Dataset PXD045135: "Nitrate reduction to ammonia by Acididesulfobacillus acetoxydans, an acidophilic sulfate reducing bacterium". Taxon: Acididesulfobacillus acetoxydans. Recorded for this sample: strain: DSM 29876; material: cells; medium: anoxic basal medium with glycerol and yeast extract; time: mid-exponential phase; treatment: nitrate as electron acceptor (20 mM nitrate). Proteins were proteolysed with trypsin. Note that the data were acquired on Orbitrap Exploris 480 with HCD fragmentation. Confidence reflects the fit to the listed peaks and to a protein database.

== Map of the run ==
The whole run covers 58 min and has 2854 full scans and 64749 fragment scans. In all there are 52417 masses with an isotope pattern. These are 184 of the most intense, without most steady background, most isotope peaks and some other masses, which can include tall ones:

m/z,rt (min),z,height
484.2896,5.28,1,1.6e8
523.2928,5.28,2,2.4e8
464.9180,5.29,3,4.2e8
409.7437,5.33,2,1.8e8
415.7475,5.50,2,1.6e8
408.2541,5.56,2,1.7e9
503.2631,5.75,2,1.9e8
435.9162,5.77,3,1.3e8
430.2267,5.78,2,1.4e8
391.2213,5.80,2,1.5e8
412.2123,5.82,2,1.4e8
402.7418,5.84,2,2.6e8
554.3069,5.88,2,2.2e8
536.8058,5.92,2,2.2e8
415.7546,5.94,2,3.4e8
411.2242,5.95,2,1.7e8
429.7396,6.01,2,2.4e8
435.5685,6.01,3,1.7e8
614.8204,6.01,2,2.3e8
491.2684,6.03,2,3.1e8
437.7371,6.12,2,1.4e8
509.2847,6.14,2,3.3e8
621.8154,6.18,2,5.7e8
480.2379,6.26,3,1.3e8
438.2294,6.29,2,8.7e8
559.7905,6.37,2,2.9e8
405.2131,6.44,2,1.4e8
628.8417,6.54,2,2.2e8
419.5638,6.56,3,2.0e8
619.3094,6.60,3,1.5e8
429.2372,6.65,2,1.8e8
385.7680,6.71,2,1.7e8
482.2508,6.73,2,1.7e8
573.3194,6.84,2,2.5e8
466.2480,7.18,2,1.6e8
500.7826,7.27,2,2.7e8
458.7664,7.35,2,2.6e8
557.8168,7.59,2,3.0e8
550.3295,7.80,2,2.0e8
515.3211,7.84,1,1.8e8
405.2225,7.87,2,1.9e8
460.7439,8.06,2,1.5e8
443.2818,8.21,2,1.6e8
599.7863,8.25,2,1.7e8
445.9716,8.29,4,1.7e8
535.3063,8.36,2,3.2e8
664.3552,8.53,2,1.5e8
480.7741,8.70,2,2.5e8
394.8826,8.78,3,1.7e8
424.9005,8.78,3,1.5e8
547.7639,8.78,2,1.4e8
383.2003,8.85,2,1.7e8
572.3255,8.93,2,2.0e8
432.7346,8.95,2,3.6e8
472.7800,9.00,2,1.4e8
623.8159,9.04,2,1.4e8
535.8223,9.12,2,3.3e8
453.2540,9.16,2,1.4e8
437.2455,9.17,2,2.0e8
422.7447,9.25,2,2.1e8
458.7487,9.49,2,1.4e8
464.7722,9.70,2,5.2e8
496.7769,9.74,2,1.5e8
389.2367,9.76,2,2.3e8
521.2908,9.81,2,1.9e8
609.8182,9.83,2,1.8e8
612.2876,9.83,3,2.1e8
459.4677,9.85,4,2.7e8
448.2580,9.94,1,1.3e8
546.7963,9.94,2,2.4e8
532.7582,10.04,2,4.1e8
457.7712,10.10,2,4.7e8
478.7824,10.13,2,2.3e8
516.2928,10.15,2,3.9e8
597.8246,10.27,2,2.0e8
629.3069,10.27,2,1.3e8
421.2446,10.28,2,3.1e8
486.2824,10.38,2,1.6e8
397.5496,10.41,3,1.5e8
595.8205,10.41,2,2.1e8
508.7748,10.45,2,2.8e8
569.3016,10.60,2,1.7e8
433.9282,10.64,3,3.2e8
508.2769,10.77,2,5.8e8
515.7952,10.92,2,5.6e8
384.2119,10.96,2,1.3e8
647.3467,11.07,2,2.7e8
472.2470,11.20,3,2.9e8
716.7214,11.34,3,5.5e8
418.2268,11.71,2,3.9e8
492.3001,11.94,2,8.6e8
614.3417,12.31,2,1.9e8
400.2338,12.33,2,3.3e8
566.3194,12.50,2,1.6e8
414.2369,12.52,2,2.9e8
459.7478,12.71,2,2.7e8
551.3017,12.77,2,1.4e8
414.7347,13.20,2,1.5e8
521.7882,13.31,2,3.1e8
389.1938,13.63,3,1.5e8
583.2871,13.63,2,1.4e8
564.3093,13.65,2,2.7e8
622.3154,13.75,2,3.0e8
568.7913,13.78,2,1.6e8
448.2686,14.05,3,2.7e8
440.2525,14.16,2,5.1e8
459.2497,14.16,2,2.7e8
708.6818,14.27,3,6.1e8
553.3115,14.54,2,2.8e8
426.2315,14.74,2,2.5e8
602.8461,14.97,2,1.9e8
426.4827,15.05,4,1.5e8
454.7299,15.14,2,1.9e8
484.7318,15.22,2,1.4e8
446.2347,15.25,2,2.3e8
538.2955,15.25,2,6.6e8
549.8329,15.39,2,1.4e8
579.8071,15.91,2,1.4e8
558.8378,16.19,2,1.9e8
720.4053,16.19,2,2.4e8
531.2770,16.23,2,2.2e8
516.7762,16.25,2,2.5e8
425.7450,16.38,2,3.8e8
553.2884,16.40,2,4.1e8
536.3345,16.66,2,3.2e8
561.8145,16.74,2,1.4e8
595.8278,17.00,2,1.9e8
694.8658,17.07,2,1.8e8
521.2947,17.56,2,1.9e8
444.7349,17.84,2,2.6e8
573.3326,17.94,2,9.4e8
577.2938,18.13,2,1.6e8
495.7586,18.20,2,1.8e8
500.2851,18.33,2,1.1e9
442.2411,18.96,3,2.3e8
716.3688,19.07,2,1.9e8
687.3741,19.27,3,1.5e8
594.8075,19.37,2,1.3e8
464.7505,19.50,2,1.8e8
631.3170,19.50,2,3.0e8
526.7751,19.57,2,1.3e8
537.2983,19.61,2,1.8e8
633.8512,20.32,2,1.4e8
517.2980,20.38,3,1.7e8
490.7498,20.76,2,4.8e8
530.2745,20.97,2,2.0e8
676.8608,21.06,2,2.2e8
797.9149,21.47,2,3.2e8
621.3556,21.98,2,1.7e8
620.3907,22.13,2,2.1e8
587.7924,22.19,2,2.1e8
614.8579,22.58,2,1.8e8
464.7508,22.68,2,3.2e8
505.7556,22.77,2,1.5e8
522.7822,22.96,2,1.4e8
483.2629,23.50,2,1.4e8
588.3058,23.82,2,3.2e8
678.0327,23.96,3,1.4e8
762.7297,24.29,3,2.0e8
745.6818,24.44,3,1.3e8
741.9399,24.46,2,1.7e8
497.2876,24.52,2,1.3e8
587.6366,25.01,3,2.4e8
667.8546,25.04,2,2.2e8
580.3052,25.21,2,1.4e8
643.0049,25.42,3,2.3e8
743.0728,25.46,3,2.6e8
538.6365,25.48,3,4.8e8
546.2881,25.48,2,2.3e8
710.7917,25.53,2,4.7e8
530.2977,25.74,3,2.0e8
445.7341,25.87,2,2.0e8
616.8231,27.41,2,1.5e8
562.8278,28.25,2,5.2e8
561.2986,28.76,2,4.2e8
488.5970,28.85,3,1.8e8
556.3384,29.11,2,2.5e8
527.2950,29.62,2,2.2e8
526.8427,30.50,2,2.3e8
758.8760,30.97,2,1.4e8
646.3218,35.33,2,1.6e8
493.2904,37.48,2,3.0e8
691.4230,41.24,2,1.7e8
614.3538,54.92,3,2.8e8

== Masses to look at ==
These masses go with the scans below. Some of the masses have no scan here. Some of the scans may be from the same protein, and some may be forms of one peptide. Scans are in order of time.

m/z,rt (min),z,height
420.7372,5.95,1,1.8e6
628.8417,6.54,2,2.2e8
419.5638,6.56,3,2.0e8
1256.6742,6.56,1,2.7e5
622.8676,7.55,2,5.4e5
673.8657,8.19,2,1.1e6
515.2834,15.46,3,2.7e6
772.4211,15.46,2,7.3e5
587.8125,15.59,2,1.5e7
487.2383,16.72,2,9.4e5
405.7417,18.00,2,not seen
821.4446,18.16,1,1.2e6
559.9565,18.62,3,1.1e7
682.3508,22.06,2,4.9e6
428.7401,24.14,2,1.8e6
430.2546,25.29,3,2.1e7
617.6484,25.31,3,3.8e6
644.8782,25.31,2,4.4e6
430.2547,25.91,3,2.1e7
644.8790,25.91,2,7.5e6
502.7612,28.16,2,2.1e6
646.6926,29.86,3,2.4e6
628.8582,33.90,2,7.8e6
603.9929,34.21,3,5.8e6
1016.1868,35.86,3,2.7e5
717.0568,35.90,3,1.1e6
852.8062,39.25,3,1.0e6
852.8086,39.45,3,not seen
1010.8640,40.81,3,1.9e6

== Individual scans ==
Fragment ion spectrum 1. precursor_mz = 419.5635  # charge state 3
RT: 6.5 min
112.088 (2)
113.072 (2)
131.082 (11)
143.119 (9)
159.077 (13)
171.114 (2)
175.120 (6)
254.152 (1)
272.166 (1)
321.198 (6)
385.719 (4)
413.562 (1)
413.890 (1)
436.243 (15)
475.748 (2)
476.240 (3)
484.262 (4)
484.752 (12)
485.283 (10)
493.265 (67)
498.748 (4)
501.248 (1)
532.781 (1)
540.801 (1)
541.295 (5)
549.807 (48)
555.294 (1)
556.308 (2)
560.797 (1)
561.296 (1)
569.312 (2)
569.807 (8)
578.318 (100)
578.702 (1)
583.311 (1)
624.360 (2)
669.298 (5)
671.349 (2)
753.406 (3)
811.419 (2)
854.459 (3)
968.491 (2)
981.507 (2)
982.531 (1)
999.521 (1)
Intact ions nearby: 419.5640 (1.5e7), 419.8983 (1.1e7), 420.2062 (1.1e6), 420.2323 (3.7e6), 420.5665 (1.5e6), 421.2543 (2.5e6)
Ions assigned: 175.120 [y1 +R]; 485.283 [y4 +PVN]; 321.198 [y5(2+) +R]; 385.719 [y6(2+) +E]; 436.243 [y7(2+) +T]; 493.265 [y8(2+) +N]; 549.807 [y9(2+) +L]; 578.318 [y10(2+) +G]; 159.077 [b2 +TG]; 624.360 [y5-NH3]; 753.406 [y6-NH3]; 854.459 [y7-NH3]; 968.491 [y8-NH3]; 484.262 [y8-H2O(2+)]; 484.752 [y8-NH3(2+)]; 540.801 [y9-H2O(2+)]; 541.295 [y9-NH3(2+)]; 569.312 [y10-H2O(2+)]; 569.807 [y10-NH3(2+)]; 254.152 [b3-H2O]; 532.781 [b10-H2O(2+)]; 131.082 [a2]; 413.562 [precursor-H2O(3+)]; 413.890 [precursor-NH3(3+)]; 143.119 [internal-GL-CO]; 171.114 [internal-GL]; 501.248 [internal-NTER]; 112.088 [Imm-R-NH3]
Candidate peptides:
1) TGLNTERPVNR, probability 0.99
From: Methylenetetrahydrofolate reductase (DEACI_0514, A0A8S0X389)

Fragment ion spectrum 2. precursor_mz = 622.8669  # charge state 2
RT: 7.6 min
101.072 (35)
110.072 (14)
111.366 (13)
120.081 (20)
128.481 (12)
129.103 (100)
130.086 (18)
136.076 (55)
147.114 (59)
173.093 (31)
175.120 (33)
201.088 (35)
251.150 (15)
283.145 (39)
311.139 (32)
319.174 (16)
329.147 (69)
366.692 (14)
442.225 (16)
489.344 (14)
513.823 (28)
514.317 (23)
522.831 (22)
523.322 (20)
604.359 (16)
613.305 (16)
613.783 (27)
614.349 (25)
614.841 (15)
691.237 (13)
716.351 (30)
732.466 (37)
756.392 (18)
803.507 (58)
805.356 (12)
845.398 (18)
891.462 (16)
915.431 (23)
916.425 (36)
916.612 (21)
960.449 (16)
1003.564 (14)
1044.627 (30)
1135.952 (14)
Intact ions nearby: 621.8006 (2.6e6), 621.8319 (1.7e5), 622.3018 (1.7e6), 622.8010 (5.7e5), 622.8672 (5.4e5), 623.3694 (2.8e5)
Ions assigned: 147.114 [y1 +K]; 489.344 [y4 +LTK]; 604.359 [y5 +D]; 732.466 [y6 +K]; 803.507 [y7 +A]; 1044.627 [y9 +QL]; 522.831 [y9(2+)]; 201.088 [b2 +AE]; 329.147 [b3 +Q]; 442.225 [b4 +L]; 756.392 [b7 +AKD]; 129.103 [y1-H2O]; 130.086 [y1-NH3]; 513.823 [y9-H2O(2+)]; 514.317 [y9-NH3(2+)]; 311.139 [b3-H2O]; 173.093 [a2]; 614.349 [precursor-NH3(2+)]; 101.072 [Imm-Q]
Candidate peptides:
1) AEQLAKDLTKK, probability 0.99
From: Bacterial extracellular solute-binding protein (DEACI_0577, A0A8S0XBP5)

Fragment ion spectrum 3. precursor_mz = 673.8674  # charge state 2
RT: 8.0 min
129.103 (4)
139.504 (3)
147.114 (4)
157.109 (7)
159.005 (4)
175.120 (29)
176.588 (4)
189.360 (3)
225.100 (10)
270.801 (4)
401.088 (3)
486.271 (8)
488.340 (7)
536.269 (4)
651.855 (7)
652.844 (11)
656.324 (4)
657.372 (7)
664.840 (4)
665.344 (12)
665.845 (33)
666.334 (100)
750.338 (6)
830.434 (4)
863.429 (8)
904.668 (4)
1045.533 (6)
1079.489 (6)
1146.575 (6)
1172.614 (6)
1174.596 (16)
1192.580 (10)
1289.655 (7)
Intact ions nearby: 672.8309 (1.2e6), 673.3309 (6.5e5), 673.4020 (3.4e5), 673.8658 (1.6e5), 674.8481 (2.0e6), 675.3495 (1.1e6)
Ions assigned: nothing assigned
Candidate peptides: no reliable match
Seems to contain ions of: RLSELSSGTNER [z=2] - 175.120 [y1]; 486.271 [b4]; 750.338 [y7]; 830.434 [b8]; 1045.533 [b10]; 1079.489 [y10]; 1192.580 [y11]

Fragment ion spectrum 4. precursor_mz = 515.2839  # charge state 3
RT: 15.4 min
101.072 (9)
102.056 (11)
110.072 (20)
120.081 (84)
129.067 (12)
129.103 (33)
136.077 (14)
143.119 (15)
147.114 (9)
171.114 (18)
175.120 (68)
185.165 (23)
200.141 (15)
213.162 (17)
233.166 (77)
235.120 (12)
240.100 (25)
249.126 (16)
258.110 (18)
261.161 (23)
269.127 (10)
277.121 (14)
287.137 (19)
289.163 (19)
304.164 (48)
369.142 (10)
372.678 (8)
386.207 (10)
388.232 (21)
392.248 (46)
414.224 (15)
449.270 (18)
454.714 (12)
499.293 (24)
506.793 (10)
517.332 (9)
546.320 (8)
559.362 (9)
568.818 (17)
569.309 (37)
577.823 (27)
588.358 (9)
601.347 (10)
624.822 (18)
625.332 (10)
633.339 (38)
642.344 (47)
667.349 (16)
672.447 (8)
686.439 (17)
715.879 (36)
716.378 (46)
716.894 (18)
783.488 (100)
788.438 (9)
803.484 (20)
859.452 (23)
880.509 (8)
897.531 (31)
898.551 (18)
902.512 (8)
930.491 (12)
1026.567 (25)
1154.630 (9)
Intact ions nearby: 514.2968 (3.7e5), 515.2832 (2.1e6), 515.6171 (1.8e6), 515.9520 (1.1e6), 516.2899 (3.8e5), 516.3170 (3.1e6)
Ions assigned: 175.120 [y1 +R]; 289.163 [y2 +N]; 388.232 [y3 +V]; 686.439 [y6 +GIK]; 783.488 [y7 +P]; 392.248 [y7(2+)]; 897.531 [y8 +N]; 449.270 [y8(2+)]; 1026.567 [y9 +E]; 1154.630 [y10 +Q]; 577.823 [y10(2+)]; 642.344 [y11(2+) +E]; 715.879 [y12(2+) +F]; 261.161 [b2 +IF]; 880.509 [y8-NH3]; 568.818 [y10-H2O(2+)]; 569.309 [y10-NH3(2+)]; 633.339 [y11-H2O(2+)]; 233.166 [a2]; 143.119 [internal-GI-CO]; 171.114 [internal-GI]; 240.100 [internal-EQ-H2O]; 249.126 [internal-FE-CO]; 258.110 [internal-EQ]; 269.127 [internal-NPG]; 277.121 [internal-FE]; 101.072 [Imm-Q]; 102.056 [Imm-E]; 120.081 [Imm-F]; 716.378 [y12(2+) iso1]
Candidate peptides:
1) IFEQENPGIKVNR, probability 0.99
From: Bacterial extracellular solute-binding protein (DEACI_0577, A0A8S0XBP5)

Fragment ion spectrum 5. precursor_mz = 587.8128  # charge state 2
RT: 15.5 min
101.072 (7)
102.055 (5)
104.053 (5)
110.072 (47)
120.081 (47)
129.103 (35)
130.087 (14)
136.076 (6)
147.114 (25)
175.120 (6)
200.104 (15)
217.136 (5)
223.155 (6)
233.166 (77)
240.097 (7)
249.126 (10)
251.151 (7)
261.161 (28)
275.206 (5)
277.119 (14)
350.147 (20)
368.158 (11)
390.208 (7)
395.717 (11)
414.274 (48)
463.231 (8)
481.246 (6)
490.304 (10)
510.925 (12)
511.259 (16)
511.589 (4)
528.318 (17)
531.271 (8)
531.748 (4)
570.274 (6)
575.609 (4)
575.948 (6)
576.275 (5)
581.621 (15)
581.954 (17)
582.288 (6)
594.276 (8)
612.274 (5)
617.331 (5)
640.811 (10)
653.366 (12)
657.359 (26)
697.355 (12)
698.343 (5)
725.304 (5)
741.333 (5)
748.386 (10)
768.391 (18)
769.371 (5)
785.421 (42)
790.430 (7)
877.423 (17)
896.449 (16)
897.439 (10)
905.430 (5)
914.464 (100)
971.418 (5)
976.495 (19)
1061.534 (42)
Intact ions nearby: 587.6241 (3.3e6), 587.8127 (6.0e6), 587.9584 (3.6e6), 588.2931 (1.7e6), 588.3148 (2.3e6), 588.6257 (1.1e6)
Relative to scan 4, this peptide measures about 369.22 Da lighter. Recurring here: scan 4's b2. Moved by the same mass, divided by the ion's charge: scan 4's y7 to 414.274 (y4 here), y8 to 528.318 (y5 here), y9 to 657.359 (y6 here), y10 to 785.421 (y7 here), y12(2+) to 531.271 (y9(2+) here).
Ions assigned: 147.114 [y1 +K]; 414.274 [y4 +PGI]; 528.318 [y5 +N]; 657.359 [y6 +E]; 785.421 [y7 +Q]; 914.464 [y8 +E]; 1061.534 [y9 +F]; 531.271 [y9(2+)]; 261.161 [b2 +IF]; 390.208 [b3 +E]; 129.103 [y1-H2O]; 130.087 [y1-NH3]; 768.391 [y7-NH3]; 896.449 [y8-H2O]; 897.439 [y8-NH3]; 233.166 [a2]; 249.126 [internal-FE-CO]; 277.119 [internal-FE]; 101.072 [Imm-Q]; 102.055 [Imm-E]; 120.081 [Imm-F]
Candidate peptides:
1) IFEQENPGIK, probability 0.99
From: Bacterial extracellular solute-binding protein (DEACI_0577, A0A8S0XBP5)
Apparently also in the isolation window: ETHLMMLDHYSQKK [z=3] - 368.158 [b3]; 481.246 [b4]; 490.304 [y4]; 653.366 [y5]; 790.430 [y6]

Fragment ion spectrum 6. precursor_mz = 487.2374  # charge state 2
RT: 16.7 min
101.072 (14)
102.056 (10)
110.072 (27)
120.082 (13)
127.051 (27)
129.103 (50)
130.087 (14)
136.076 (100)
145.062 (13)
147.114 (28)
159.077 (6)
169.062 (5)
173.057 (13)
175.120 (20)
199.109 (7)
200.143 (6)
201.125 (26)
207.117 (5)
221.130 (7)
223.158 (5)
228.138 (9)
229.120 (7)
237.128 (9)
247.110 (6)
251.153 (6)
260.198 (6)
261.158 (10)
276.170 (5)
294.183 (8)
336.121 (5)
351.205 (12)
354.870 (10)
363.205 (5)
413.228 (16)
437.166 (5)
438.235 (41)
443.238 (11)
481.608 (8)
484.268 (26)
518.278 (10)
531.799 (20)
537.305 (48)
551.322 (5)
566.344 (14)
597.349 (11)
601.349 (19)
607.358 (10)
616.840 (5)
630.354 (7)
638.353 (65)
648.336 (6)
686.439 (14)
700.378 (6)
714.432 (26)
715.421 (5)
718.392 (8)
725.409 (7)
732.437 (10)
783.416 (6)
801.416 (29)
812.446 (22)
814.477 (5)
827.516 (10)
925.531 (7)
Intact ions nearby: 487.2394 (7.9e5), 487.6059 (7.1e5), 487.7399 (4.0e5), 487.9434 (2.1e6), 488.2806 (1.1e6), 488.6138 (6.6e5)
Ions assigned: 147.114 [y1 +K]; 294.183 [y2 +F]; 351.205 [y3 +G]; 438.235 [y4 +S]; 537.305 [y5 +V]; 638.353 [y6 +T]; 801.416 [y7 +Y]; 173.057 [b2 +GD]; 336.121 [b3 +Y]; 437.166 [b4 +T]; 129.103 [y1-H2O]; 130.087 [y1-NH3]; 276.170 [y2-H2O]; 783.416 [y7-H2O]; 145.062 [a2]; 201.125 [internal-TV]; 120.082 [Imm-F]; 136.076 [Imm-Y]
Candidate peptides:
1) GDYTVSGFK, probability 0.99
From: Methylenetetrahydrofolate reductase (DEACI_0514, A0A8S0X389)

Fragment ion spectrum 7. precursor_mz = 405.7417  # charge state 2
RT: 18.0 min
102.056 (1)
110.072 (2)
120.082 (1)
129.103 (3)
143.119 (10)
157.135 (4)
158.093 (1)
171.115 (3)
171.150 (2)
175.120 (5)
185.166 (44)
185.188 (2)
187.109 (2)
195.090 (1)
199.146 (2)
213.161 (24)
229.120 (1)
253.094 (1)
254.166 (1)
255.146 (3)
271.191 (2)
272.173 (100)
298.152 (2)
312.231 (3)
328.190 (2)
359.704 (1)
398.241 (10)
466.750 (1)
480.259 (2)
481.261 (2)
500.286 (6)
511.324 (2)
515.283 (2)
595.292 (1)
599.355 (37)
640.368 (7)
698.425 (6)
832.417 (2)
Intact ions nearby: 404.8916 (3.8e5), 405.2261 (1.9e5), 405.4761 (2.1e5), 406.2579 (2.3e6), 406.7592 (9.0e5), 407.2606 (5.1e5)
Ions assigned: 398.241 [y4]; 511.324 [y5 +I]; 640.368 [y6 +E]; 171.115 [b2 +GL]; 129.103 [y1-H2O]; 143.119 [a2]; 102.056 [Imm-E]
Candidate peptides:
1) GLEIPGPK, probability 0.90
From: Methylenetetrahydrofolate reductase (DEACI_0514, A0A8S0X389)

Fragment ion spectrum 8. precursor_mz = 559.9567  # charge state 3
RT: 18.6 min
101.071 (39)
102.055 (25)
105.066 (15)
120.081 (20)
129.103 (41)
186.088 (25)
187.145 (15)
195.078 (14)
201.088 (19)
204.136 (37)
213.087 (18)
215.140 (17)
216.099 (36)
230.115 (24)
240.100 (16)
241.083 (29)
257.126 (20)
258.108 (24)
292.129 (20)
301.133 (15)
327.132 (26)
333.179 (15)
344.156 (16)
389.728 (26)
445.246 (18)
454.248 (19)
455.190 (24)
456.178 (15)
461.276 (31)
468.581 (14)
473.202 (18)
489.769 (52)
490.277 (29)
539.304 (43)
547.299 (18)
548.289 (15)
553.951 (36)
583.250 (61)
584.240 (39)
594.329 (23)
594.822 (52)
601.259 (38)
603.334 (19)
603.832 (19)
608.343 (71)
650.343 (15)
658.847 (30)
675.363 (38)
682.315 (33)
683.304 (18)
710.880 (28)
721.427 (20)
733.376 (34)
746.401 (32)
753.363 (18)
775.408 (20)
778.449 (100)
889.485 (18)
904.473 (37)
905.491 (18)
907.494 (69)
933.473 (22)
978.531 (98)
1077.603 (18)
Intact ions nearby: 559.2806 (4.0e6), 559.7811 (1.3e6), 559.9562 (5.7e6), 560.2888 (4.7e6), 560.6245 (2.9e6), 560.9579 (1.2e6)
Ions assigned: 204.136 [y2 +GK]; 333.179 [y3 +E]; 461.276 [y4 +K]; 608.343 [y5 +F]; 721.427 [y6 +L]; 778.449 [y7 +G]; 389.728 [y7(2+)]; 907.494 [y8 +E]; 454.248 [y8(2+)]; 978.531 [y9 +A]; 489.769 [y9(2+)]; 1077.603 [y10 +V]; 539.304 [y10(2+)]; 603.334 [y11(2+) +Q]; 710.880 [y13(2+) +SQ]; 775.408 [y14(2+) +E]; 258.108 [b2 +QE]; 473.202 [b4 +SQ]; 601.259 [b5 +Q]; 129.103 [y1-H2O]; 889.485 [y8-H2O]; 445.246 [y8-H2O(2+)]; 594.329 [y11-H2O(2+)]; 594.822 [y11-NH3(2+)]; 658.847 [y12-NH3(2+)]; 240.100 [b2-H2O]; 241.083 [b2-NH3]; 327.132 [b3-H2O]; 455.190 [b4-H2O]; 456.178 [b4-NH3]; 583.250 [b5-H2O]; 584.240 [b5-NH3]; 682.315 [b6-H2O]; 683.304 [b6-NH3]; 753.363 [b7-H2O]; 101.071 [a1]; 230.115 [a2]; 553.951 [precursor-H2O(3+)]; 201.088 [internal-AE]; 216.099 [internal-SQ]; 257.126 [internal-QQ]; 344.156 [internal-SQQ]; 102.055 [Imm-E]; 120.081 [Imm-F]; 603.832 [y11(2+) iso1]
Candidate peptides:
1) QESQQVAEGLFKEGK, probability 0.99
From: Bacterial extracellular solute-binding protein (DEACI_0577, A0A8S0XBP5)

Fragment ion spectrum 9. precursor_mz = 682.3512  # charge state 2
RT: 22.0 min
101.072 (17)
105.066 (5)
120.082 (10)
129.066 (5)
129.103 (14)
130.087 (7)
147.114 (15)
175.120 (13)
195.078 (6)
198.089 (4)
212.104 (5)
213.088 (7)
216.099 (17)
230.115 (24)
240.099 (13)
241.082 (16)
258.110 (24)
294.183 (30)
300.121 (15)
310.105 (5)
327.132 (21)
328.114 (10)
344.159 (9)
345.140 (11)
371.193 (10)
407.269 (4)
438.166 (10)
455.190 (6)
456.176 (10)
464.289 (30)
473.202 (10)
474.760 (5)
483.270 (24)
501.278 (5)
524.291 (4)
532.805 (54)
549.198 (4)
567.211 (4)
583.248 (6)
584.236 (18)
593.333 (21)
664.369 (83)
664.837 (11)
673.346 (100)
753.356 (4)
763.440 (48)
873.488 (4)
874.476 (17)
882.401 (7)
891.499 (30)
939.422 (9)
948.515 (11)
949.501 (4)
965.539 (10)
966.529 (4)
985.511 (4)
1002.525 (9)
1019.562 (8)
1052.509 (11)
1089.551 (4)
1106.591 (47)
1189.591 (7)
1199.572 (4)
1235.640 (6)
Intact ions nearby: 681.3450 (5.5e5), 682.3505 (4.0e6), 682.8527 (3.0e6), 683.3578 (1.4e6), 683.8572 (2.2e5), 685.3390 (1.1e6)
Against scan 8, this peptide measures about 314.16 Da lighter. The peaks in common include that scan's b2 and b4. Shifted by that mass: that scan's y4 to 147.114 (y1 here), y5 to 294.183 (y2 here), y6 to 407.269 (y3 here), y7 to 464.289 (y4 here), y8 to 593.333 (y5 here).
Ions assigned: 147.114 [y1 +K]; 294.183 [y2 +F]; 407.269 [y3 +L]; 464.289 [y4 +G]; 593.333 [y5 +E]; 664.369 [y6 +A]; 763.440 [y7 +V]; 891.499 [y8 +Q]; 1019.562 [y9 +Q]; 1106.591 [y10 +S]; 1235.640 [y11 +E]; 258.110 [b2 +QE]; 345.140 [b3 +S]; 473.202 [b4 +Q]; 129.103 [y1-H2O]; 130.087 [y1-NH3]; 873.488 [y8-H2O]; 874.476 [y8-NH3]; 1002.525 [y9-NH3]; 501.278 [y9-H2O(2+)]; 240.099 [b2-H2O]; 241.082 [b2-NH3]; 327.132 [b3-H2O]; 328.114 [b3-NH3]; 455.190 [b4-H2O]; 456.176 [b4-NH3]; 583.248 [b5-H2O]; 584.236 [b5-NH3]; 753.356 [b7-H2O]; 882.401 [b8-H2O]; 939.422 [b9-H2O]; 1052.509 [b10-H2O]; 1199.572 [b11-H2O]; 101.072 [a1]; 230.115 [a2]; 673.346 [precursor-H2O(2+)]; 198.089 [internal-SQ-H2O]; 216.099 [internal-SQ]; 344.159 [internal-SQQ]; 371.193 [internal-AEGL]; 120.082 [Imm-F]
Candidate peptides:
1) QESQQVAEGLFK, probability 0.99
From: Bacterial extracellular solute-binding protein (DEACI_0577, A0A8S0XBP5)

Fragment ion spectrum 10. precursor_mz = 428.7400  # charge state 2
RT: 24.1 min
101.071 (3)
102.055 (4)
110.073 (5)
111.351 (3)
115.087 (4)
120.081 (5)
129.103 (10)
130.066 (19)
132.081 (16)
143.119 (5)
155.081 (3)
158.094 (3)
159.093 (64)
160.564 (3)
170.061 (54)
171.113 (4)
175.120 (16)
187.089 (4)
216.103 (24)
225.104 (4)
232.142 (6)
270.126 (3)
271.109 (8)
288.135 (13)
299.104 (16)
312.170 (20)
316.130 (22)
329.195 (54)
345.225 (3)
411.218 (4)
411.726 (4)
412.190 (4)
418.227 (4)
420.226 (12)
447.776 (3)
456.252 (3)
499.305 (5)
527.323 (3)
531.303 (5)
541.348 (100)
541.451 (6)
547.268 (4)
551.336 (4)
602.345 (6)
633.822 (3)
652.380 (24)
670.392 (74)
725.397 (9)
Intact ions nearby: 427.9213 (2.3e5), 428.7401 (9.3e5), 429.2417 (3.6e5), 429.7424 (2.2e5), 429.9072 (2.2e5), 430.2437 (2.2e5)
Ions assigned: 175.120 [y1 +R]; 232.142 [y2 +G]; 329.195 [y3 +P]; 541.348 [y5 +LV]; 670.392 [y6 +E]; 316.130 [b2 +WE]; 158.094 [y1-NH3]; 312.170 [y3-NH3]; 652.380 [y6-H2O]; 288.135 [a2]; 420.226 [precursor-NH3(2+)]; 155.081 [internal-PG]; 102.055 [Imm-E]; 159.093 [Imm-W]
Candidate peptides:
1) WELVPGR, probability 0.99
From: Methylenetetrahydrofolate reductase (DEACI_0514, A0A8S0X389)

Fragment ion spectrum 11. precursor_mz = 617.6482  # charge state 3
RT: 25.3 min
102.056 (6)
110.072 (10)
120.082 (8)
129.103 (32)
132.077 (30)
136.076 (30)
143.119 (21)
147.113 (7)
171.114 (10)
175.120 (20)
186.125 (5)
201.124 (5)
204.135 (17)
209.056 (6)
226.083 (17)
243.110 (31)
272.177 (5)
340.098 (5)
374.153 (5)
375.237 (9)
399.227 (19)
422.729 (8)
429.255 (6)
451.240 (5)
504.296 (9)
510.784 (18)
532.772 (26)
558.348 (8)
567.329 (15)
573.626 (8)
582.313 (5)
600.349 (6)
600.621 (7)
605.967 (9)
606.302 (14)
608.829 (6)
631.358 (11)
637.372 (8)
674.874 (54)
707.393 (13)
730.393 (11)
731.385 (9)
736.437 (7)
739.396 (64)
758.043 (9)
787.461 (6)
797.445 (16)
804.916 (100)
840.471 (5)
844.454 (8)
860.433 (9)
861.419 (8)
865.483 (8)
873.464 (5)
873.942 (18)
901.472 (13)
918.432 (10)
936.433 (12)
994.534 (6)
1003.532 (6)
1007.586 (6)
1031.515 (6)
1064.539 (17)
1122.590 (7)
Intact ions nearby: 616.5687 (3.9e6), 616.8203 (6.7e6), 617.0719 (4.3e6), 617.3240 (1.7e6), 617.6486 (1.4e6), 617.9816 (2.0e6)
Ions assigned: 175.120 [y1 +R]; 558.348 [y5]; 429.255 [y8(2+) +ALD]; 510.784 [y9(2+) +Y]; 567.329 [y10(2+) +L]; 631.358 [y11(2+) +Q]; 674.874 [y12(2+) +S]; 739.396 [y13(2+) +E]; 804.916 [y14(2+) +M]; 243.110 [b2 +NQ]; 374.153 [b3 +M]; 840.471 [y8-NH3]; 1003.532 [y9-NH3]; 730.393 [y13-H2O(2+)]; 860.433 [y15-NH3(2+)]; 226.083 [b2-NH3]; 102.056 [Imm-E]; 136.076 [Imm-Y]
Candidate peptides:
1) NQMESQLYALDRAGVR, probability 0.99
From: Methylenetetrahydrofolate reductase (DEACI_0514, A0A8S0X389)
Apparently also in the isolation window: AVYGHGWFLGK [z=2] - 147.113 [y1]; 171.114 [b2]; 204.135 [y2]; 707.393 [y6]; 844.454 [y7]; 901.472 [y8]; 918.432 [b8]; 1031.515 [b9]; 1064.539 [y9]

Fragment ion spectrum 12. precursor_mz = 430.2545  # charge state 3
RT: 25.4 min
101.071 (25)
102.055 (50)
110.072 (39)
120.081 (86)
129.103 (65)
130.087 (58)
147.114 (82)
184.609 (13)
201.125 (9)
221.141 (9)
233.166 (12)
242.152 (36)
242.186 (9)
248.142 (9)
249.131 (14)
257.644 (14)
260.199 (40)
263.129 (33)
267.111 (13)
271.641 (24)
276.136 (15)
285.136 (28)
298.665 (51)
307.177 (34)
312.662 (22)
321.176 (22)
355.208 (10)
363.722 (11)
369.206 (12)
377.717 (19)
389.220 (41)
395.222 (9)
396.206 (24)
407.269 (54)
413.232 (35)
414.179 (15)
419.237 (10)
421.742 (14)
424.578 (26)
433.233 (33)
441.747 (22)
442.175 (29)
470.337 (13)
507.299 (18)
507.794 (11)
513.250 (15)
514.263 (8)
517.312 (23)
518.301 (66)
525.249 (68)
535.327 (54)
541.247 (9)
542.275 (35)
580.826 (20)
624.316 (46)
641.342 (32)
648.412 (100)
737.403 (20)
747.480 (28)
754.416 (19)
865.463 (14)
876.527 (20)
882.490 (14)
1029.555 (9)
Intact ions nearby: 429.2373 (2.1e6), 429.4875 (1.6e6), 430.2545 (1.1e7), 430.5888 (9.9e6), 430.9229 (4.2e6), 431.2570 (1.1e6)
Ions assigned: 147.114 [y1 +K]; 260.199 [y2 +L]; 407.269 [y3 +F]; 535.327 [y4 +Q]; 648.412 [y5 +L]; 747.480 [y6 +V]; 876.527 [y7 +E]; 507.299 [y8(2+) +H]; 580.826 [y9(2+) +F]; 413.232 [b3 +KFH]; 542.275 [b4 +E]; 271.641 [b4(2+)]; 641.342 [b5 +V]; 321.176 [b5(2+)]; 377.717 [b6(2+) +L]; 882.490 [b7 +Q]; 441.747 [b7(2+)]; 1029.555 [b8 +F]; 129.103 [y1-H2O]; 130.087 [y1-NH3]; 242.186 [y2-H2O]; 518.301 [y4-NH3]; 395.222 [b3-H2O]; 396.206 [b3-NH3]; 525.249 [b4-NH3]; 263.129 [b4-NH3(2+)]; 624.316 [b5-NH3]; 312.662 [b5-NH3(2+)]; 737.403 [b6-NH3]; 369.206 [b6-NH3(2+)]; 865.463 [b7-NH3]; 433.233 [b7-NH3(2+)]; 424.578 [precursor-NH3(3+)]; 242.152 [internal-LQ]; 248.142 [internal-QF-CO]; 267.111 [internal-HE]; 276.136 [internal-QF]; 285.136 [internal-FH]; 389.220 [internal-LQF]; 414.179 [internal-FHE]; 513.250 [internal-FHEV]; 101.071 [Imm-Q]; 102.055 [Imm-E]; 110.072 [Imm-H]; 120.081 [Imm-F]
Candidate peptides:
1) KFHEVLQFLK, probability 0.99
From: Methylenetetrahydrofolate reductase (DEACI_0514, A0A8S0X389)

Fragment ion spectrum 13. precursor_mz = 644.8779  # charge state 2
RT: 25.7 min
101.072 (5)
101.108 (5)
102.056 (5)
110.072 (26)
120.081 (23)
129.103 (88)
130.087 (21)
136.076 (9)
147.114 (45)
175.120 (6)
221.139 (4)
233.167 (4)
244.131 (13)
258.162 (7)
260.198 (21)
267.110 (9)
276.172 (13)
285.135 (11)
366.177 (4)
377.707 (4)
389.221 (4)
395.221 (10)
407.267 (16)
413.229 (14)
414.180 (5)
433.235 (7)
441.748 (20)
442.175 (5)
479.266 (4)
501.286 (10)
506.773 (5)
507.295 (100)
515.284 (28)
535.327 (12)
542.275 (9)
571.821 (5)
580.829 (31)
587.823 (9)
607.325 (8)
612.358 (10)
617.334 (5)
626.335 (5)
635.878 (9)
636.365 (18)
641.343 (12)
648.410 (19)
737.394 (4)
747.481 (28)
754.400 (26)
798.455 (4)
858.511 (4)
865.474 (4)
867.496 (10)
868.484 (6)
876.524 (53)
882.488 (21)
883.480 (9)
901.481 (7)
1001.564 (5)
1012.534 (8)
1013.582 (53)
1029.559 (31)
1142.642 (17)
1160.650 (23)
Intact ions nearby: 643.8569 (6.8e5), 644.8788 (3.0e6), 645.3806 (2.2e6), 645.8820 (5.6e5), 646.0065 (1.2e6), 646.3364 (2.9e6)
Same neutral mass as scan 12, at another charge and at about the same time. The peaks in common include that scan's y2, y3, y4, y5, y6, y7, y8(2+) and y9(2+).
Ions assigned: 147.114 [y1 +K]; 260.198 [y2 +L]; 407.267 [y3 +F]; 535.327 [y4 +Q]; 648.410 [y5 +L]; 747.481 [y6 +V]; 876.524 [y7 +E]; 1013.582 [y8 +H]; 507.295 [y8(2+)]; 1160.650 [y9 +F]; 580.829 [y9(2+)]; 276.172 [b2 +KF]; 413.229 [b3 +H]; 542.275 [b4 +E]; 641.343 [b5 +V]; 882.488 [b7 +LQ]; 441.748 [b7(2+)]; 1029.559 [b8 +F]; 515.284 [b8(2+)]; 1142.642 [b9 +L]; 571.821 [b9(2+)]; 129.103 [y1-H2O]; 130.087 [y1-NH3]; 858.511 [y7-H2O]; 258.162 [b2-H2O]; 395.221 [b3-H2O]; 433.235 [b7-NH3(2+)]; 1012.534 [b8-NH3]; 506.773 [b8-NH3(2+)]; 101.108 [a1]; 1001.564 [a8]; 635.878 [precursor-H2O(2+)]; 636.365 [precursor-NH3(2+)]; 267.110 [internal-HE]; 285.135 [internal-FH]; 366.177 [internal-HEV]; 389.221 [internal-LQF]; 414.180 [internal-FHE]; 479.266 [internal-HEVL]; 101.072 [Imm-Q]; 102.056 [Imm-E]; 110.072 [Imm-H]; 120.081 [Imm-F]
Candidate peptides:
1) KFHEVLQFLK, probability 0.99
From: Methylenetetrahydrofolate reductase (DEACI_0514, A0A8S0X389)

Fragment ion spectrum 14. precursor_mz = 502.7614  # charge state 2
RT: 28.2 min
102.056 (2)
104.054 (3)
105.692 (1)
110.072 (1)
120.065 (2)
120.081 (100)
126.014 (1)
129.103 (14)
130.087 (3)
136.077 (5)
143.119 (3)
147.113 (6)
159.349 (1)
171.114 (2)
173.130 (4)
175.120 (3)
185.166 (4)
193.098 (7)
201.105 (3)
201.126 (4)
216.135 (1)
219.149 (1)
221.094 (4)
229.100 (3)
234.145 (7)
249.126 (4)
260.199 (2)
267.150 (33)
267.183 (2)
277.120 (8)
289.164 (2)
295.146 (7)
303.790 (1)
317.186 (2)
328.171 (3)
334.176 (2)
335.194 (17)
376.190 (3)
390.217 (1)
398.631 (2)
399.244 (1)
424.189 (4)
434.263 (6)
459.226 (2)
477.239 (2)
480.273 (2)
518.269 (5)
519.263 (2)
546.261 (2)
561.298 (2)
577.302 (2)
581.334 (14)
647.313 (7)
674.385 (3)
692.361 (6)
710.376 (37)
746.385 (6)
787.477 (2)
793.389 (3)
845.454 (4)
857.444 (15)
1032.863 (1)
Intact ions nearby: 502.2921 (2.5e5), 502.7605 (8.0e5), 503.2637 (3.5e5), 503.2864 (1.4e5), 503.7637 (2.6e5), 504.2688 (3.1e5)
Ions assigned: 147.113 [y1 +K]; 234.145 [y2 +S]; 335.194 [y3 +T]; 434.263 [y4 +V]; 581.334 [y5 +F]; 710.376 [y6 +E]; 857.444 [y7 +F]; 295.146 [b2 +FF]; 424.189 [b3 +E]; 129.103 [y1-H2O]; 130.087 [y1-NH3]; 216.135 [y2-H2O]; 317.186 [y3-H2O]; 692.361 [y6-H2O]; 267.150 [a2]; 173.130 [internal-VT-CO]; 201.126 [internal-VT]; 249.126 [internal-FE-CO]; 277.120 [internal-FE]; 376.190 [internal-EFV]; 477.239 [internal-EFVT]; 102.056 [Imm-E]; 120.081 [Imm-F]
Candidate peptides:
1) FFEFVTSK, probability 0.99
From: Bacterial extracellular solute-binding protein (DEACI_0577, A0A8S0XBP5)

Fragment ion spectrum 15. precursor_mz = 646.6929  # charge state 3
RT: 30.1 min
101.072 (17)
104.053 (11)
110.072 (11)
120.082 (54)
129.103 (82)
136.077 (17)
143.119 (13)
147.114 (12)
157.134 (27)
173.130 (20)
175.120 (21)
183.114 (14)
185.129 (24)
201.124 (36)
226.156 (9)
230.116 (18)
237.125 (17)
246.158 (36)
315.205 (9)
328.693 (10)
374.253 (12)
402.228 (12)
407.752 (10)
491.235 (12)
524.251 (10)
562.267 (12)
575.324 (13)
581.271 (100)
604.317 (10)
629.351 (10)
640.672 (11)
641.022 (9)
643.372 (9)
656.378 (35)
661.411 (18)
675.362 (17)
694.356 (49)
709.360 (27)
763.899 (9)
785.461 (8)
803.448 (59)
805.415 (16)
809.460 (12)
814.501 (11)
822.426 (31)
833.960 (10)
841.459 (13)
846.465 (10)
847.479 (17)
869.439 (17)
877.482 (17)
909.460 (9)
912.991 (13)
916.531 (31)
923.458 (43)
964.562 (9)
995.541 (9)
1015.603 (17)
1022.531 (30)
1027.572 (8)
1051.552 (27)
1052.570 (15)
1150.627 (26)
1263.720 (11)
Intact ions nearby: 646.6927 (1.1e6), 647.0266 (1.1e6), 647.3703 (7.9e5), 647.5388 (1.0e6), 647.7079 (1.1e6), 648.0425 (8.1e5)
Ions assigned: 175.120 [y1 +R]; 246.158 [y2 +A]; 524.251 [y4 +YD]; 581.271 [y5 +G]; 694.356 [y6 +L]; 822.426 [y7 +Q]; 923.458 [y8 +T]; 1022.531 [y9 +V]; 656.378 [b7]; 328.693 [b7(2+)]; 803.448 [b8 +F]; 402.228 [b8(2+)]; 916.531 [b9 +I]; 1015.603 [b10 +V]; 641.022 [precursor-NH3(3+)]; 157.134 [internal-IA-CO]; 173.130 [internal-VT-CO]; 183.114 [internal-VT-H2O]; 185.129 [internal-IA]; 201.124 [internal-VT]; 230.116 [internal-TQ]; 101.072 [Imm-Q]; 120.082 [Imm-F]; 136.077 [Imm-Y]
Candidate peptides:
1) KIASGAQFIVTQLGYDAR, probability 0.99
From: Methylenetetrahydrofolate reductase (DEACI_0514, A0A8S0X389)

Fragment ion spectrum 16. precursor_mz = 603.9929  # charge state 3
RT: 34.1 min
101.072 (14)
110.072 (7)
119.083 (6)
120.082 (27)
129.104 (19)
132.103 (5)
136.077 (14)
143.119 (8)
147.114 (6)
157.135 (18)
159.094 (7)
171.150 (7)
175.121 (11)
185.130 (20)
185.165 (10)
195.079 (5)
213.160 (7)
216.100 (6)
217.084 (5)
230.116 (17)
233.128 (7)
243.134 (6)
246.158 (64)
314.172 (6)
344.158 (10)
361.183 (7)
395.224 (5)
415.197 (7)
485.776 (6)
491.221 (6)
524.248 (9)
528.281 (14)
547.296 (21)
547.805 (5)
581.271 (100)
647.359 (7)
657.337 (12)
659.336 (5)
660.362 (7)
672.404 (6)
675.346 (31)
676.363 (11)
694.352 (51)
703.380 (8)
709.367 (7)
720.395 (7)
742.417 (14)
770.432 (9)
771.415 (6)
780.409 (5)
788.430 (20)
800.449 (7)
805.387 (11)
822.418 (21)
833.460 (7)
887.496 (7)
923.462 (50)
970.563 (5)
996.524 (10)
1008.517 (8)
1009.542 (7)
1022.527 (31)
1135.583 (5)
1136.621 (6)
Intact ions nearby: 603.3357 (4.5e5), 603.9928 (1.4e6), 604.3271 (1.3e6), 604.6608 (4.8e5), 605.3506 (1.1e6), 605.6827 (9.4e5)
Against scan 15, this peptide measures about 128.10 Da lighter. Recurring here: scan 15's y1, y2, y4, y5, y6, y7, y8 and y9. Moved by the same mass: scan 15's b7 to 528.281 (b6 here), b8 to 675.346 (b7 here), b9 to 788.430 (b8 here), b10 to 887.496 (b9 here).
Ions assigned: 175.121 [y1 +R]; 246.158 [y2 +A]; 361.183 [y3 +D]; 524.248 [y4 +Y]; 581.271 [y5 +G]; 694.352 [y6 +L]; 822.418 [y7 +Q]; 923.462 [y8 +T]; 1022.527 [y9 +V]; 185.130 [b2 +IA]; 528.281 [b6]; 675.346 [b7 +F]; 788.430 [b8 +I]; 887.496 [b9 +V]; 344.158 [y3-NH3]; 805.387 [y7-NH3]; 657.337 [b7-H2O]; 770.432 [b8-H2O]; 771.415 [b8-NH3]; 157.135 [a2]; 185.165 [internal-IV-CO]; 213.160 [internal-IV]; 216.100 [internal-ASG]; 230.116 [internal-TQ]; 101.072 [Imm-Q]; 120.082 [Imm-F]; 136.077 [Imm-Y]
Candidate peptides:
1) IASGAQFIVTQLGYDAR, probability 0.99
From: Methylenetetrahydrofolate reductase (DEACI_0514, A0A8S0X389)

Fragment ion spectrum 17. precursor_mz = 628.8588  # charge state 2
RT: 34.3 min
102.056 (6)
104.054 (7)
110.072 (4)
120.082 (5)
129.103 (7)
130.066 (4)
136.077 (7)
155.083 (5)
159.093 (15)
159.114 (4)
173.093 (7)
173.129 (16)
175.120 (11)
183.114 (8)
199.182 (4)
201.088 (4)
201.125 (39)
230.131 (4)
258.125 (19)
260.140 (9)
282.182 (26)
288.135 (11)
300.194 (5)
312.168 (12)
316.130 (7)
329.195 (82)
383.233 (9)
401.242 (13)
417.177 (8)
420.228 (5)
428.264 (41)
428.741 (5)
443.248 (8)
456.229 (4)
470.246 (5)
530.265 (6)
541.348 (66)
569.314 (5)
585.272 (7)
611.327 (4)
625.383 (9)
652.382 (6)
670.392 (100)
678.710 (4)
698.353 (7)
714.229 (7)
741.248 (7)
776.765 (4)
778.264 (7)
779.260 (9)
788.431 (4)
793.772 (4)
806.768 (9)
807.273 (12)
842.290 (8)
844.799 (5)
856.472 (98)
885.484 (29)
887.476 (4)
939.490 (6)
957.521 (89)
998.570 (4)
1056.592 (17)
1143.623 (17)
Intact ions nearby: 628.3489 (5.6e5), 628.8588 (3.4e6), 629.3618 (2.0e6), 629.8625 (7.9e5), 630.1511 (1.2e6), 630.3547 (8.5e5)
Compared with scan 10, the neutral mass is about 400.24 Da heavier. Shared peaks include scan 10's y1, y3, y5 and y6.
Ions assigned: 175.120 [y1 +R]; 329.195 [y3 +PG]; 428.264 [y4 +V]; 541.348 [y5 +L]; 670.392 [y6 +E]; 856.472 [y7 +W]; 428.741 [y7(2+)]; 957.521 [y8 +T]; 1056.592 [y9 +V]; 1143.623 [y10 +S]; 201.125 [b2 +LS]; 300.194 [b3 +V]; 401.242 [b4 +T]; 312.168 [y3-NH3]; 652.382 [y6-H2O]; 420.228 [y7-NH3(2+)]; 183.114 [b2-H2O]; 282.182 [b3-H2O]; 383.233 [b4-H2O]; 569.314 [b5-H2O]; 698.353 [b6-H2O]; 173.129 [a2]; 155.083 [internal-PG]; 260.140 [internal-TW-CO]; 288.135 [internal-TW]; 316.130 [internal-WE]; 417.177 [internal-TWE]; 530.265 [internal-TWEL]; 102.056 [Imm-E]; 159.093 [Imm-W]
Candidate peptides:
1) LSVTWELVPGR, probability 0.99
From: Methylenetetrahydrofolate reductase (DEACI_0514, A0A8S0X389)

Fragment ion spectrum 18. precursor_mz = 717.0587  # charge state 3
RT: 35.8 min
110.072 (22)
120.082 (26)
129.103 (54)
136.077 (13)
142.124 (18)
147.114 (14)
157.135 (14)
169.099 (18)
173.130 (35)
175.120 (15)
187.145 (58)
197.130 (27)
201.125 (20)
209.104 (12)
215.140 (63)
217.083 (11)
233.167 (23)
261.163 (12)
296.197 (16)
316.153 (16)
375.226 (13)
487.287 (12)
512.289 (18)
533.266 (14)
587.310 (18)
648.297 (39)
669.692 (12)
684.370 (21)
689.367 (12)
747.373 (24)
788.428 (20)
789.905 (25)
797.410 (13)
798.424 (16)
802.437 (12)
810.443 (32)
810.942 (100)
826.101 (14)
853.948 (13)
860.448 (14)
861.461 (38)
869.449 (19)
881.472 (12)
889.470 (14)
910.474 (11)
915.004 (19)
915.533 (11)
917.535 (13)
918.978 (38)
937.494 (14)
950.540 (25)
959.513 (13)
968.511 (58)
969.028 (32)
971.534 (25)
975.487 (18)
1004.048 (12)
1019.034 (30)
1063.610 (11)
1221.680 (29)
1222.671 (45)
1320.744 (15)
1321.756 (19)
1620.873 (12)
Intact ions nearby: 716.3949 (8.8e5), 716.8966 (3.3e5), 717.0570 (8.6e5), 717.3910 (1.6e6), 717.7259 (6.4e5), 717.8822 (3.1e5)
Ions assigned: 147.114 [y1 +K]; 375.226 [y3 +DL]; 512.289 [y4 +H]; 788.428 [y6 +YL]; 1063.610 [y8 +FK]; 1221.680 [y10 +SA]; 1320.744 [y11 +V]; 810.443 [y14(2+) +PAM]; 215.140 [b2 +IT]; 129.103 [y1-H2O]; 959.513 [y17-NH3(2+)]; 197.130 [b2-H2O]; 296.197 [b3-H2O]; 910.474 [b9-H2O]; 1620.873 [b15-NH3]; 810.942 [b15-NH3(2+)]; 187.145 [a2]; 110.072 [Imm-H]; 120.082 [Imm-F]; 136.077 [Imm-Y]; 1321.756 [y11 iso1]
Candidate peptides:
1) ITVDTPAMVSAFKYLHDLK, probability 0.99
From: Bacterial extracellular solute-binding protein (DEACI_0577, A0A8S0XBP5)
Apparently also in the isolation window: LSDRYISDRFLPDKAIDLVDEAASR [z=4] - 175.120 [y1]; 201.125 [b2]; 316.153 [b3]; 648.297 [y6]; 747.373 [y7]; 975.487 [y9]

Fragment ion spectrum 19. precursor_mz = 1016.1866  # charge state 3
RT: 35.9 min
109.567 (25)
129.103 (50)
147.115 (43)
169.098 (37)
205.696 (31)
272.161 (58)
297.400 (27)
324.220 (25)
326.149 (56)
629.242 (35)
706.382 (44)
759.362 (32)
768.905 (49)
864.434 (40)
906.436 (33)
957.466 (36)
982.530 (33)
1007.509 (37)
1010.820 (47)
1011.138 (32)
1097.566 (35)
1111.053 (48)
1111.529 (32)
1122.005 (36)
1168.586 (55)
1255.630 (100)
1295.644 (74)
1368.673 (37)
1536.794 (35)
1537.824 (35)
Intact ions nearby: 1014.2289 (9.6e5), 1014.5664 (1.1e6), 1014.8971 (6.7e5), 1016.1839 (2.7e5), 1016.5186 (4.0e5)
Ions assigned: 147.115 [y1 +K]; 706.382 [y6]; 982.530 [y8 +YL]; 1097.566 [y9 +D]; 1168.586 [y10 +A]; 1255.630 [y11 +S]; 1536.794 [y14 +PAI]; 768.905 [y14(2+)]; 1295.644 [y25(2+)]; 129.103 [y1-H2O]; 272.161 [internal-AIS]; 326.149 [internal-NPGG]
Candidate peptides:
1) GGKVDALTITDNPGGNPAISADYLGM[Oxidation]EILK, probability 0.90
From: Methylenetetrahydrofolate reductase (DEACI_0514, A0A8S0X389)

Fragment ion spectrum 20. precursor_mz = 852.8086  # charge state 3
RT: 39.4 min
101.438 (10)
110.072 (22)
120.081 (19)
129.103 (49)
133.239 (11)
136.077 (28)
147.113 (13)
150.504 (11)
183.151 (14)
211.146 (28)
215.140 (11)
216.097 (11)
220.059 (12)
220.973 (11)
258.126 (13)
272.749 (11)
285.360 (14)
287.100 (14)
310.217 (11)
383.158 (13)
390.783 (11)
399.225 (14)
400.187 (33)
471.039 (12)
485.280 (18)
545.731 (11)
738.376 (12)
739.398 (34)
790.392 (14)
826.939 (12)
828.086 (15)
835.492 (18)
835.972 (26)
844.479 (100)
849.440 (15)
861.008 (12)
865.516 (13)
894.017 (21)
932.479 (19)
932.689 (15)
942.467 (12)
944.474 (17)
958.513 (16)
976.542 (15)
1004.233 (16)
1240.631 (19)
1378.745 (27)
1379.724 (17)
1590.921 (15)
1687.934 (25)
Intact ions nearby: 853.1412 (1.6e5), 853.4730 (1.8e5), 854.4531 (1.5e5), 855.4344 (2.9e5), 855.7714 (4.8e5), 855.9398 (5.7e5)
Ions assigned: 147.113 [y1 +K]; 865.516 [y7]; 1378.745 [y12]; 739.398 [y13(2+) +V]; 1590.921 [y14 +I]; 1687.934 [y15 +P]; 844.479 [y15(2+)]; 894.017 [y16(2+) +V]; 400.187 [b4]; 129.103 [y1-H2O]; 835.972 [y15-NH3(2+)]; 383.158 [b4-NH3]; 287.100 [internal-GND]; 136.077 [Imm-Y]
Candidate peptides:
1) IGNDIWAVPIVN[Deamidated]GNNLSLLYNKK, probability 0.65
2) IGNDIWAVPIVNGN[Deamidated]NLSLLYNKK, probability 0.10
3) IGNDIWAVPIVNGNN[Deamidated]LSLLYNKK, probability 0.10
These differ only in where the modification sits.
From: Bacterial extracellular solute-binding protein (DEACI_0577, A0A8S0XBP5)

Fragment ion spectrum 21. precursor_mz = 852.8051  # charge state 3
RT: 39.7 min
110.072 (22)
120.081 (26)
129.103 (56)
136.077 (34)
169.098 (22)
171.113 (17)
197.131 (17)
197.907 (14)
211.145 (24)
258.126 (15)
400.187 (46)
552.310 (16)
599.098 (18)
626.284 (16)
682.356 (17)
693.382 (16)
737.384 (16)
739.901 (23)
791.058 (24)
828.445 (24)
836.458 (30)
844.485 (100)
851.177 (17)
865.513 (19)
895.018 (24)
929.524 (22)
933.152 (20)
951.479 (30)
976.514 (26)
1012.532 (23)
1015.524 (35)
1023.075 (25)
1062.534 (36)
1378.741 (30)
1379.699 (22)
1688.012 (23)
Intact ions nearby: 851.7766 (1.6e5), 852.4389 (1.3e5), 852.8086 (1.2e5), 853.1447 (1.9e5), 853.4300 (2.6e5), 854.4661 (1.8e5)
Ions assigned: 552.310 [y4]; 865.513 [y7 +SLL]; 1378.741 [y12]; 844.485 [y15(2+) +PIV]; 929.524 [y17(2+) +AV]; 171.113 [b2 +IG]; 400.187 [b4 +ND]; 129.103 [y1-H2O]; 136.077 [Imm-Y]
Candidate peptides:
1) IGNDIWAVPIVN[Deamidated]GNNLSLLYNKK, probability 0.60
2) IGNDIWAVPIVNGN[Deamidated]NLSLLYNKK, probability 0.15
3) IGNDIWAVPIVNGNN[Deamidated]LSLLYNKK, probability 0.10
These differ only in where the modification sits.
From: Bacterial extracellular solute-binding protein (DEACI_0577, A0A8S0XBP5)

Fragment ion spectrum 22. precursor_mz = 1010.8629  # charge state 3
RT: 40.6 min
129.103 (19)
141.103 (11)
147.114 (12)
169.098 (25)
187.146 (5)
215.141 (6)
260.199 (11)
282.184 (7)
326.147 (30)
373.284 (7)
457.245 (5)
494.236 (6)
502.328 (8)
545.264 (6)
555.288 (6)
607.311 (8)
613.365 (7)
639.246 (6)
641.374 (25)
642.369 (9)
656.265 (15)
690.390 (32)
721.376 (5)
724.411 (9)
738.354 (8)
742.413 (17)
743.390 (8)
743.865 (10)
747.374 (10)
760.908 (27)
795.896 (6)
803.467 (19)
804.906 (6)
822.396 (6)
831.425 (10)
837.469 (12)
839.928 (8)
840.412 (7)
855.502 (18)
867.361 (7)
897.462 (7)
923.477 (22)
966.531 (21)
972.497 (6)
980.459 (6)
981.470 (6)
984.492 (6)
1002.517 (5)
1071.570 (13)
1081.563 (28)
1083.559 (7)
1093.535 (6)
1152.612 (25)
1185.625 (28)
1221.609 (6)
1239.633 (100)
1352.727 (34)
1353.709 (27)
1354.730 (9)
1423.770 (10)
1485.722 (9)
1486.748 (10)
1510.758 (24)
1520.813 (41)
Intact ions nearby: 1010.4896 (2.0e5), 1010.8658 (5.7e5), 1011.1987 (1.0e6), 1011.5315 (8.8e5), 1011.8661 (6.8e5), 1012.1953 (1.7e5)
Relative to scan 19, the neutral mass is about 15.97 Da lighter. The peaks in common include that scan's y1. Shifted by that mass, divided by the ion's charge: scan 19's y10 to 1152.612, y11 to 1239.633, y14 to 1520.813, y14(2+) to 760.908.
Ions assigned: 147.114 [y1 +K]; 260.199 [y2 +L]; 373.284 [y3 +I]; 187.146 [y3(2+)]; 502.328 [y4 +E]; 690.390 [y6 +GM]; 803.467 [y7 +L]; 966.531 [y8 +Y]; 1081.563 [y9 +D]; 1152.612 [y10 +A]; 1239.633 [y11 +S]; 1352.727 [y12 +I]; 1423.770 [y13 +A]; 1520.813 [y14 +P]; 760.908 [y14(2+)]; 923.477 [y18(2+)]; 457.245 [b5]; 641.374 [b7 +AL]; 742.413 [b8 +T]; 855.502 [b9 +I]; 1071.570 [b11 +TD]; 1185.625 [b12 +N]; 1510.758 [b16]; 839.928 [b18(2+) +PA]; 129.103 [y1-H2O]; 1221.609 [y11-H2O]; 724.411 [b8-H2O]; 747.374 [b16-NH3(2+)]; 795.896 [b17-NH3(2+)]; 831.425 [b18-NH3(2+)]; 141.103 [internal-PA-CO]; 169.098 [internal-PA]; 215.141 [internal-LT]; 282.184 [internal-PAI]; 326.147 [internal-NPGG]; 494.236 [internal-PGGNPA]
Candidate peptides:
1) GGKVDALTITDNPGGNPAISADYLGMEILK, probability 0.99
From: Methylenetetrahydrofolate reductase (DEACI_0514, A0A8S0X389)

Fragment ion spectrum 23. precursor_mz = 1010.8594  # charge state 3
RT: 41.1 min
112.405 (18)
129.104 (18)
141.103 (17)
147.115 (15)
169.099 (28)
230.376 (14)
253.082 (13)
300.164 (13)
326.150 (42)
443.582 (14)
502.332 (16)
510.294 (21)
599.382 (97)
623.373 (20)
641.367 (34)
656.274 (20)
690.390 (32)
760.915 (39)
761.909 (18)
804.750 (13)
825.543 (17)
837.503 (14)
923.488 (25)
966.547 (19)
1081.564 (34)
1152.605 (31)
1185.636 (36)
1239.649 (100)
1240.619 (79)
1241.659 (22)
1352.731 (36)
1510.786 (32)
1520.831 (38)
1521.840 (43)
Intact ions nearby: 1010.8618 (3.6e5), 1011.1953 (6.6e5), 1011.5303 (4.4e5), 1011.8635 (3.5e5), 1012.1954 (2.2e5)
Same precursor as scan 22. Shared peaks include that scan's y8, y9, y10, y11, y12, y14, y14(2+) and y18(2+).
Ions assigned: 147.115 [y1 +K]; 502.332 [y4 +EIL]; 690.390 [y6 +GM]; 966.547 [y8 +YL]; 1081.564 [y9 +D]; 1152.605 [y10 +A]; 1239.649 [y11 +S]; 1352.731 [y12 +I]; 1520.831 [y14 +PA]; 760.915 [y14(2+)]; 923.488 [y18(2+)]; 641.367 [b7]; 1185.636 [b12]; 1510.786 [b16]; 129.104 [y1-H2O]; 837.503 [b9-H2O]; 141.103 [internal-PA-CO]; 169.099 [internal-PA]; 326.150 [internal-NPGG]; 1521.840 [y14 iso1]
Candidate peptides:
1) GGKVDALTITDNPGGNPAISADYLGMEILK, probability 0.90
From: Methylenetetrahydrofolate reductase (DEACI_0514, A0A8S0X389)

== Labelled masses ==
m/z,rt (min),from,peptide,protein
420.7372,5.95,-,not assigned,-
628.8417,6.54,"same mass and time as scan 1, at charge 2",TGLNTERPVNR,Methylenetetrahydrofolate reductase (A0A8S0X389)
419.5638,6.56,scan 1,TGLNTERPVNR,Methylenetetrahydrofolate reductase (A0A8S0X389)
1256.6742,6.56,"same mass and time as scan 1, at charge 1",TGLNTERPVNR,Methylenetetrahydrofolate reductase (A0A8S0X389)
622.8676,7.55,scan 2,AEQLAKDLTKK,Bacterial extracellular solute-binding protein (A0A8S0XBP5)
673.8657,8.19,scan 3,not assigned,-
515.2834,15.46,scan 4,IFEQENPGIKVNR,Bacterial extracellular solute-binding protein (A0A8S0XBP5)
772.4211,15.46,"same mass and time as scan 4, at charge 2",IFEQENPGIKVNR,Bacterial extracellular solute-binding protein (A0A8S0XBP5)
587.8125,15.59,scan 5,IFEQENPGIK,Bacterial extracellular solute-binding protein (A0A8S0XBP5)
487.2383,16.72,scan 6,GDYTVSGFK,Methylenetetrahydrofolate reductase (A0A8S0X389)
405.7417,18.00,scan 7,GLEIPGPK,Methylenetetrahydrofolate reductase (A0A8S0X389)
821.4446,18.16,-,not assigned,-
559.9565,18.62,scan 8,QESQQVAEGLFKEGK,Bacterial extracellular solute-binding protein (A0A8S0XBP5)
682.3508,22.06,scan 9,QESQQVAEGLFK,Bacterial extracellular solute-binding protein (A0A8S0XBP5)
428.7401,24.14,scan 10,WELVPGR,Methylenetetrahydrofolate reductase (A0A8S0X389)
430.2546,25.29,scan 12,KFHEVLQFLK,Methylenetetrahydrofolate reductase (A0A8S0X389)
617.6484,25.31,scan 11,NQMESQLYALDRAGVR,Methylenetetrahydrofolate reductase (A0A8S0X389)
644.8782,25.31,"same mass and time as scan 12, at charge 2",KFHEVLQFLK,Methylenetetrahydrofolate reductase (A0A8S0X389)
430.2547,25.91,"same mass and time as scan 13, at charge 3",KFHEVLQFLK,Methylenetetrahydrofolate reductase (A0A8S0X389)
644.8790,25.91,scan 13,KFHEVLQFLK,Methylenetetrahydrofolate reductase (A0A8S0X389)
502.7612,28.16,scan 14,FFEFVTSK,Bacterial extracellular solute-binding protein (A0A8S0XBP5)
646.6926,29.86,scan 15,KIASGAQFIVTQLGYDAR,Methylenetetrahydrofolate reductase (A0A8S0X389)
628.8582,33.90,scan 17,LSVTWELVPGR,Methylenetetrahydrofolate reductase (A0A8S0X389)
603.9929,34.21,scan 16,IASGAQFIVTQLGYDAR,Methylenetetrahydrofolate reductase (A0A8S0X389)
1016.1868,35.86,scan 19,GGKVDALTITDNPGGNPAISADYLGM[Oxidation]EILK,Methylenetetrahydrofolate reductase (A0A8S0X389)
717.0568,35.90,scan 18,ITVDTPAMVSAFKYLHDLK,Bacterial extracellular solute-binding protein (A0A8S0XBP5)
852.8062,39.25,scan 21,IGNDIWAVPIVN[Deamidated]GNNLSLLYNKK (site uncertain),Bacterial extracellular solute-binding protein (A0A8S0XBP5)
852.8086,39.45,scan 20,IGNDIWAVPIVN[Deamidated]GNNLSLLYNKK (site uncertain),Bacterial extracellular solute-binding protein (A0A8S0XBP5)
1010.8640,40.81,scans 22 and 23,GGKVDALTITDNPGGNPAISADYLGMEILK,Methylenetetrahydrofolate reductase (A0A8S0X389)

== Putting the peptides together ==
- Scans 1, 6, 7, 10, 11, 12, 13, 15, 16, 17, 19, 22 and 23: 10 peptides of Methylenetetrahydrofolate reductase (DEACI_0514, A0A8S0X389). These scans cover residues 15-25, 45-74, 91-106, 113-121, 145-152, 188-215 and 339-349 of its 517 residues.
- Scans 2, 4, 5, 8, 9, 14, 18, 20 and 21: 8 peptides of Bacterial extracellular solute-binding protein (DEACI_0577, A0A8S0XBP5). These scans cover residues 65-77, 143-165, 220-238, 247-261, 325-332 and 414-424 of its 424 residues.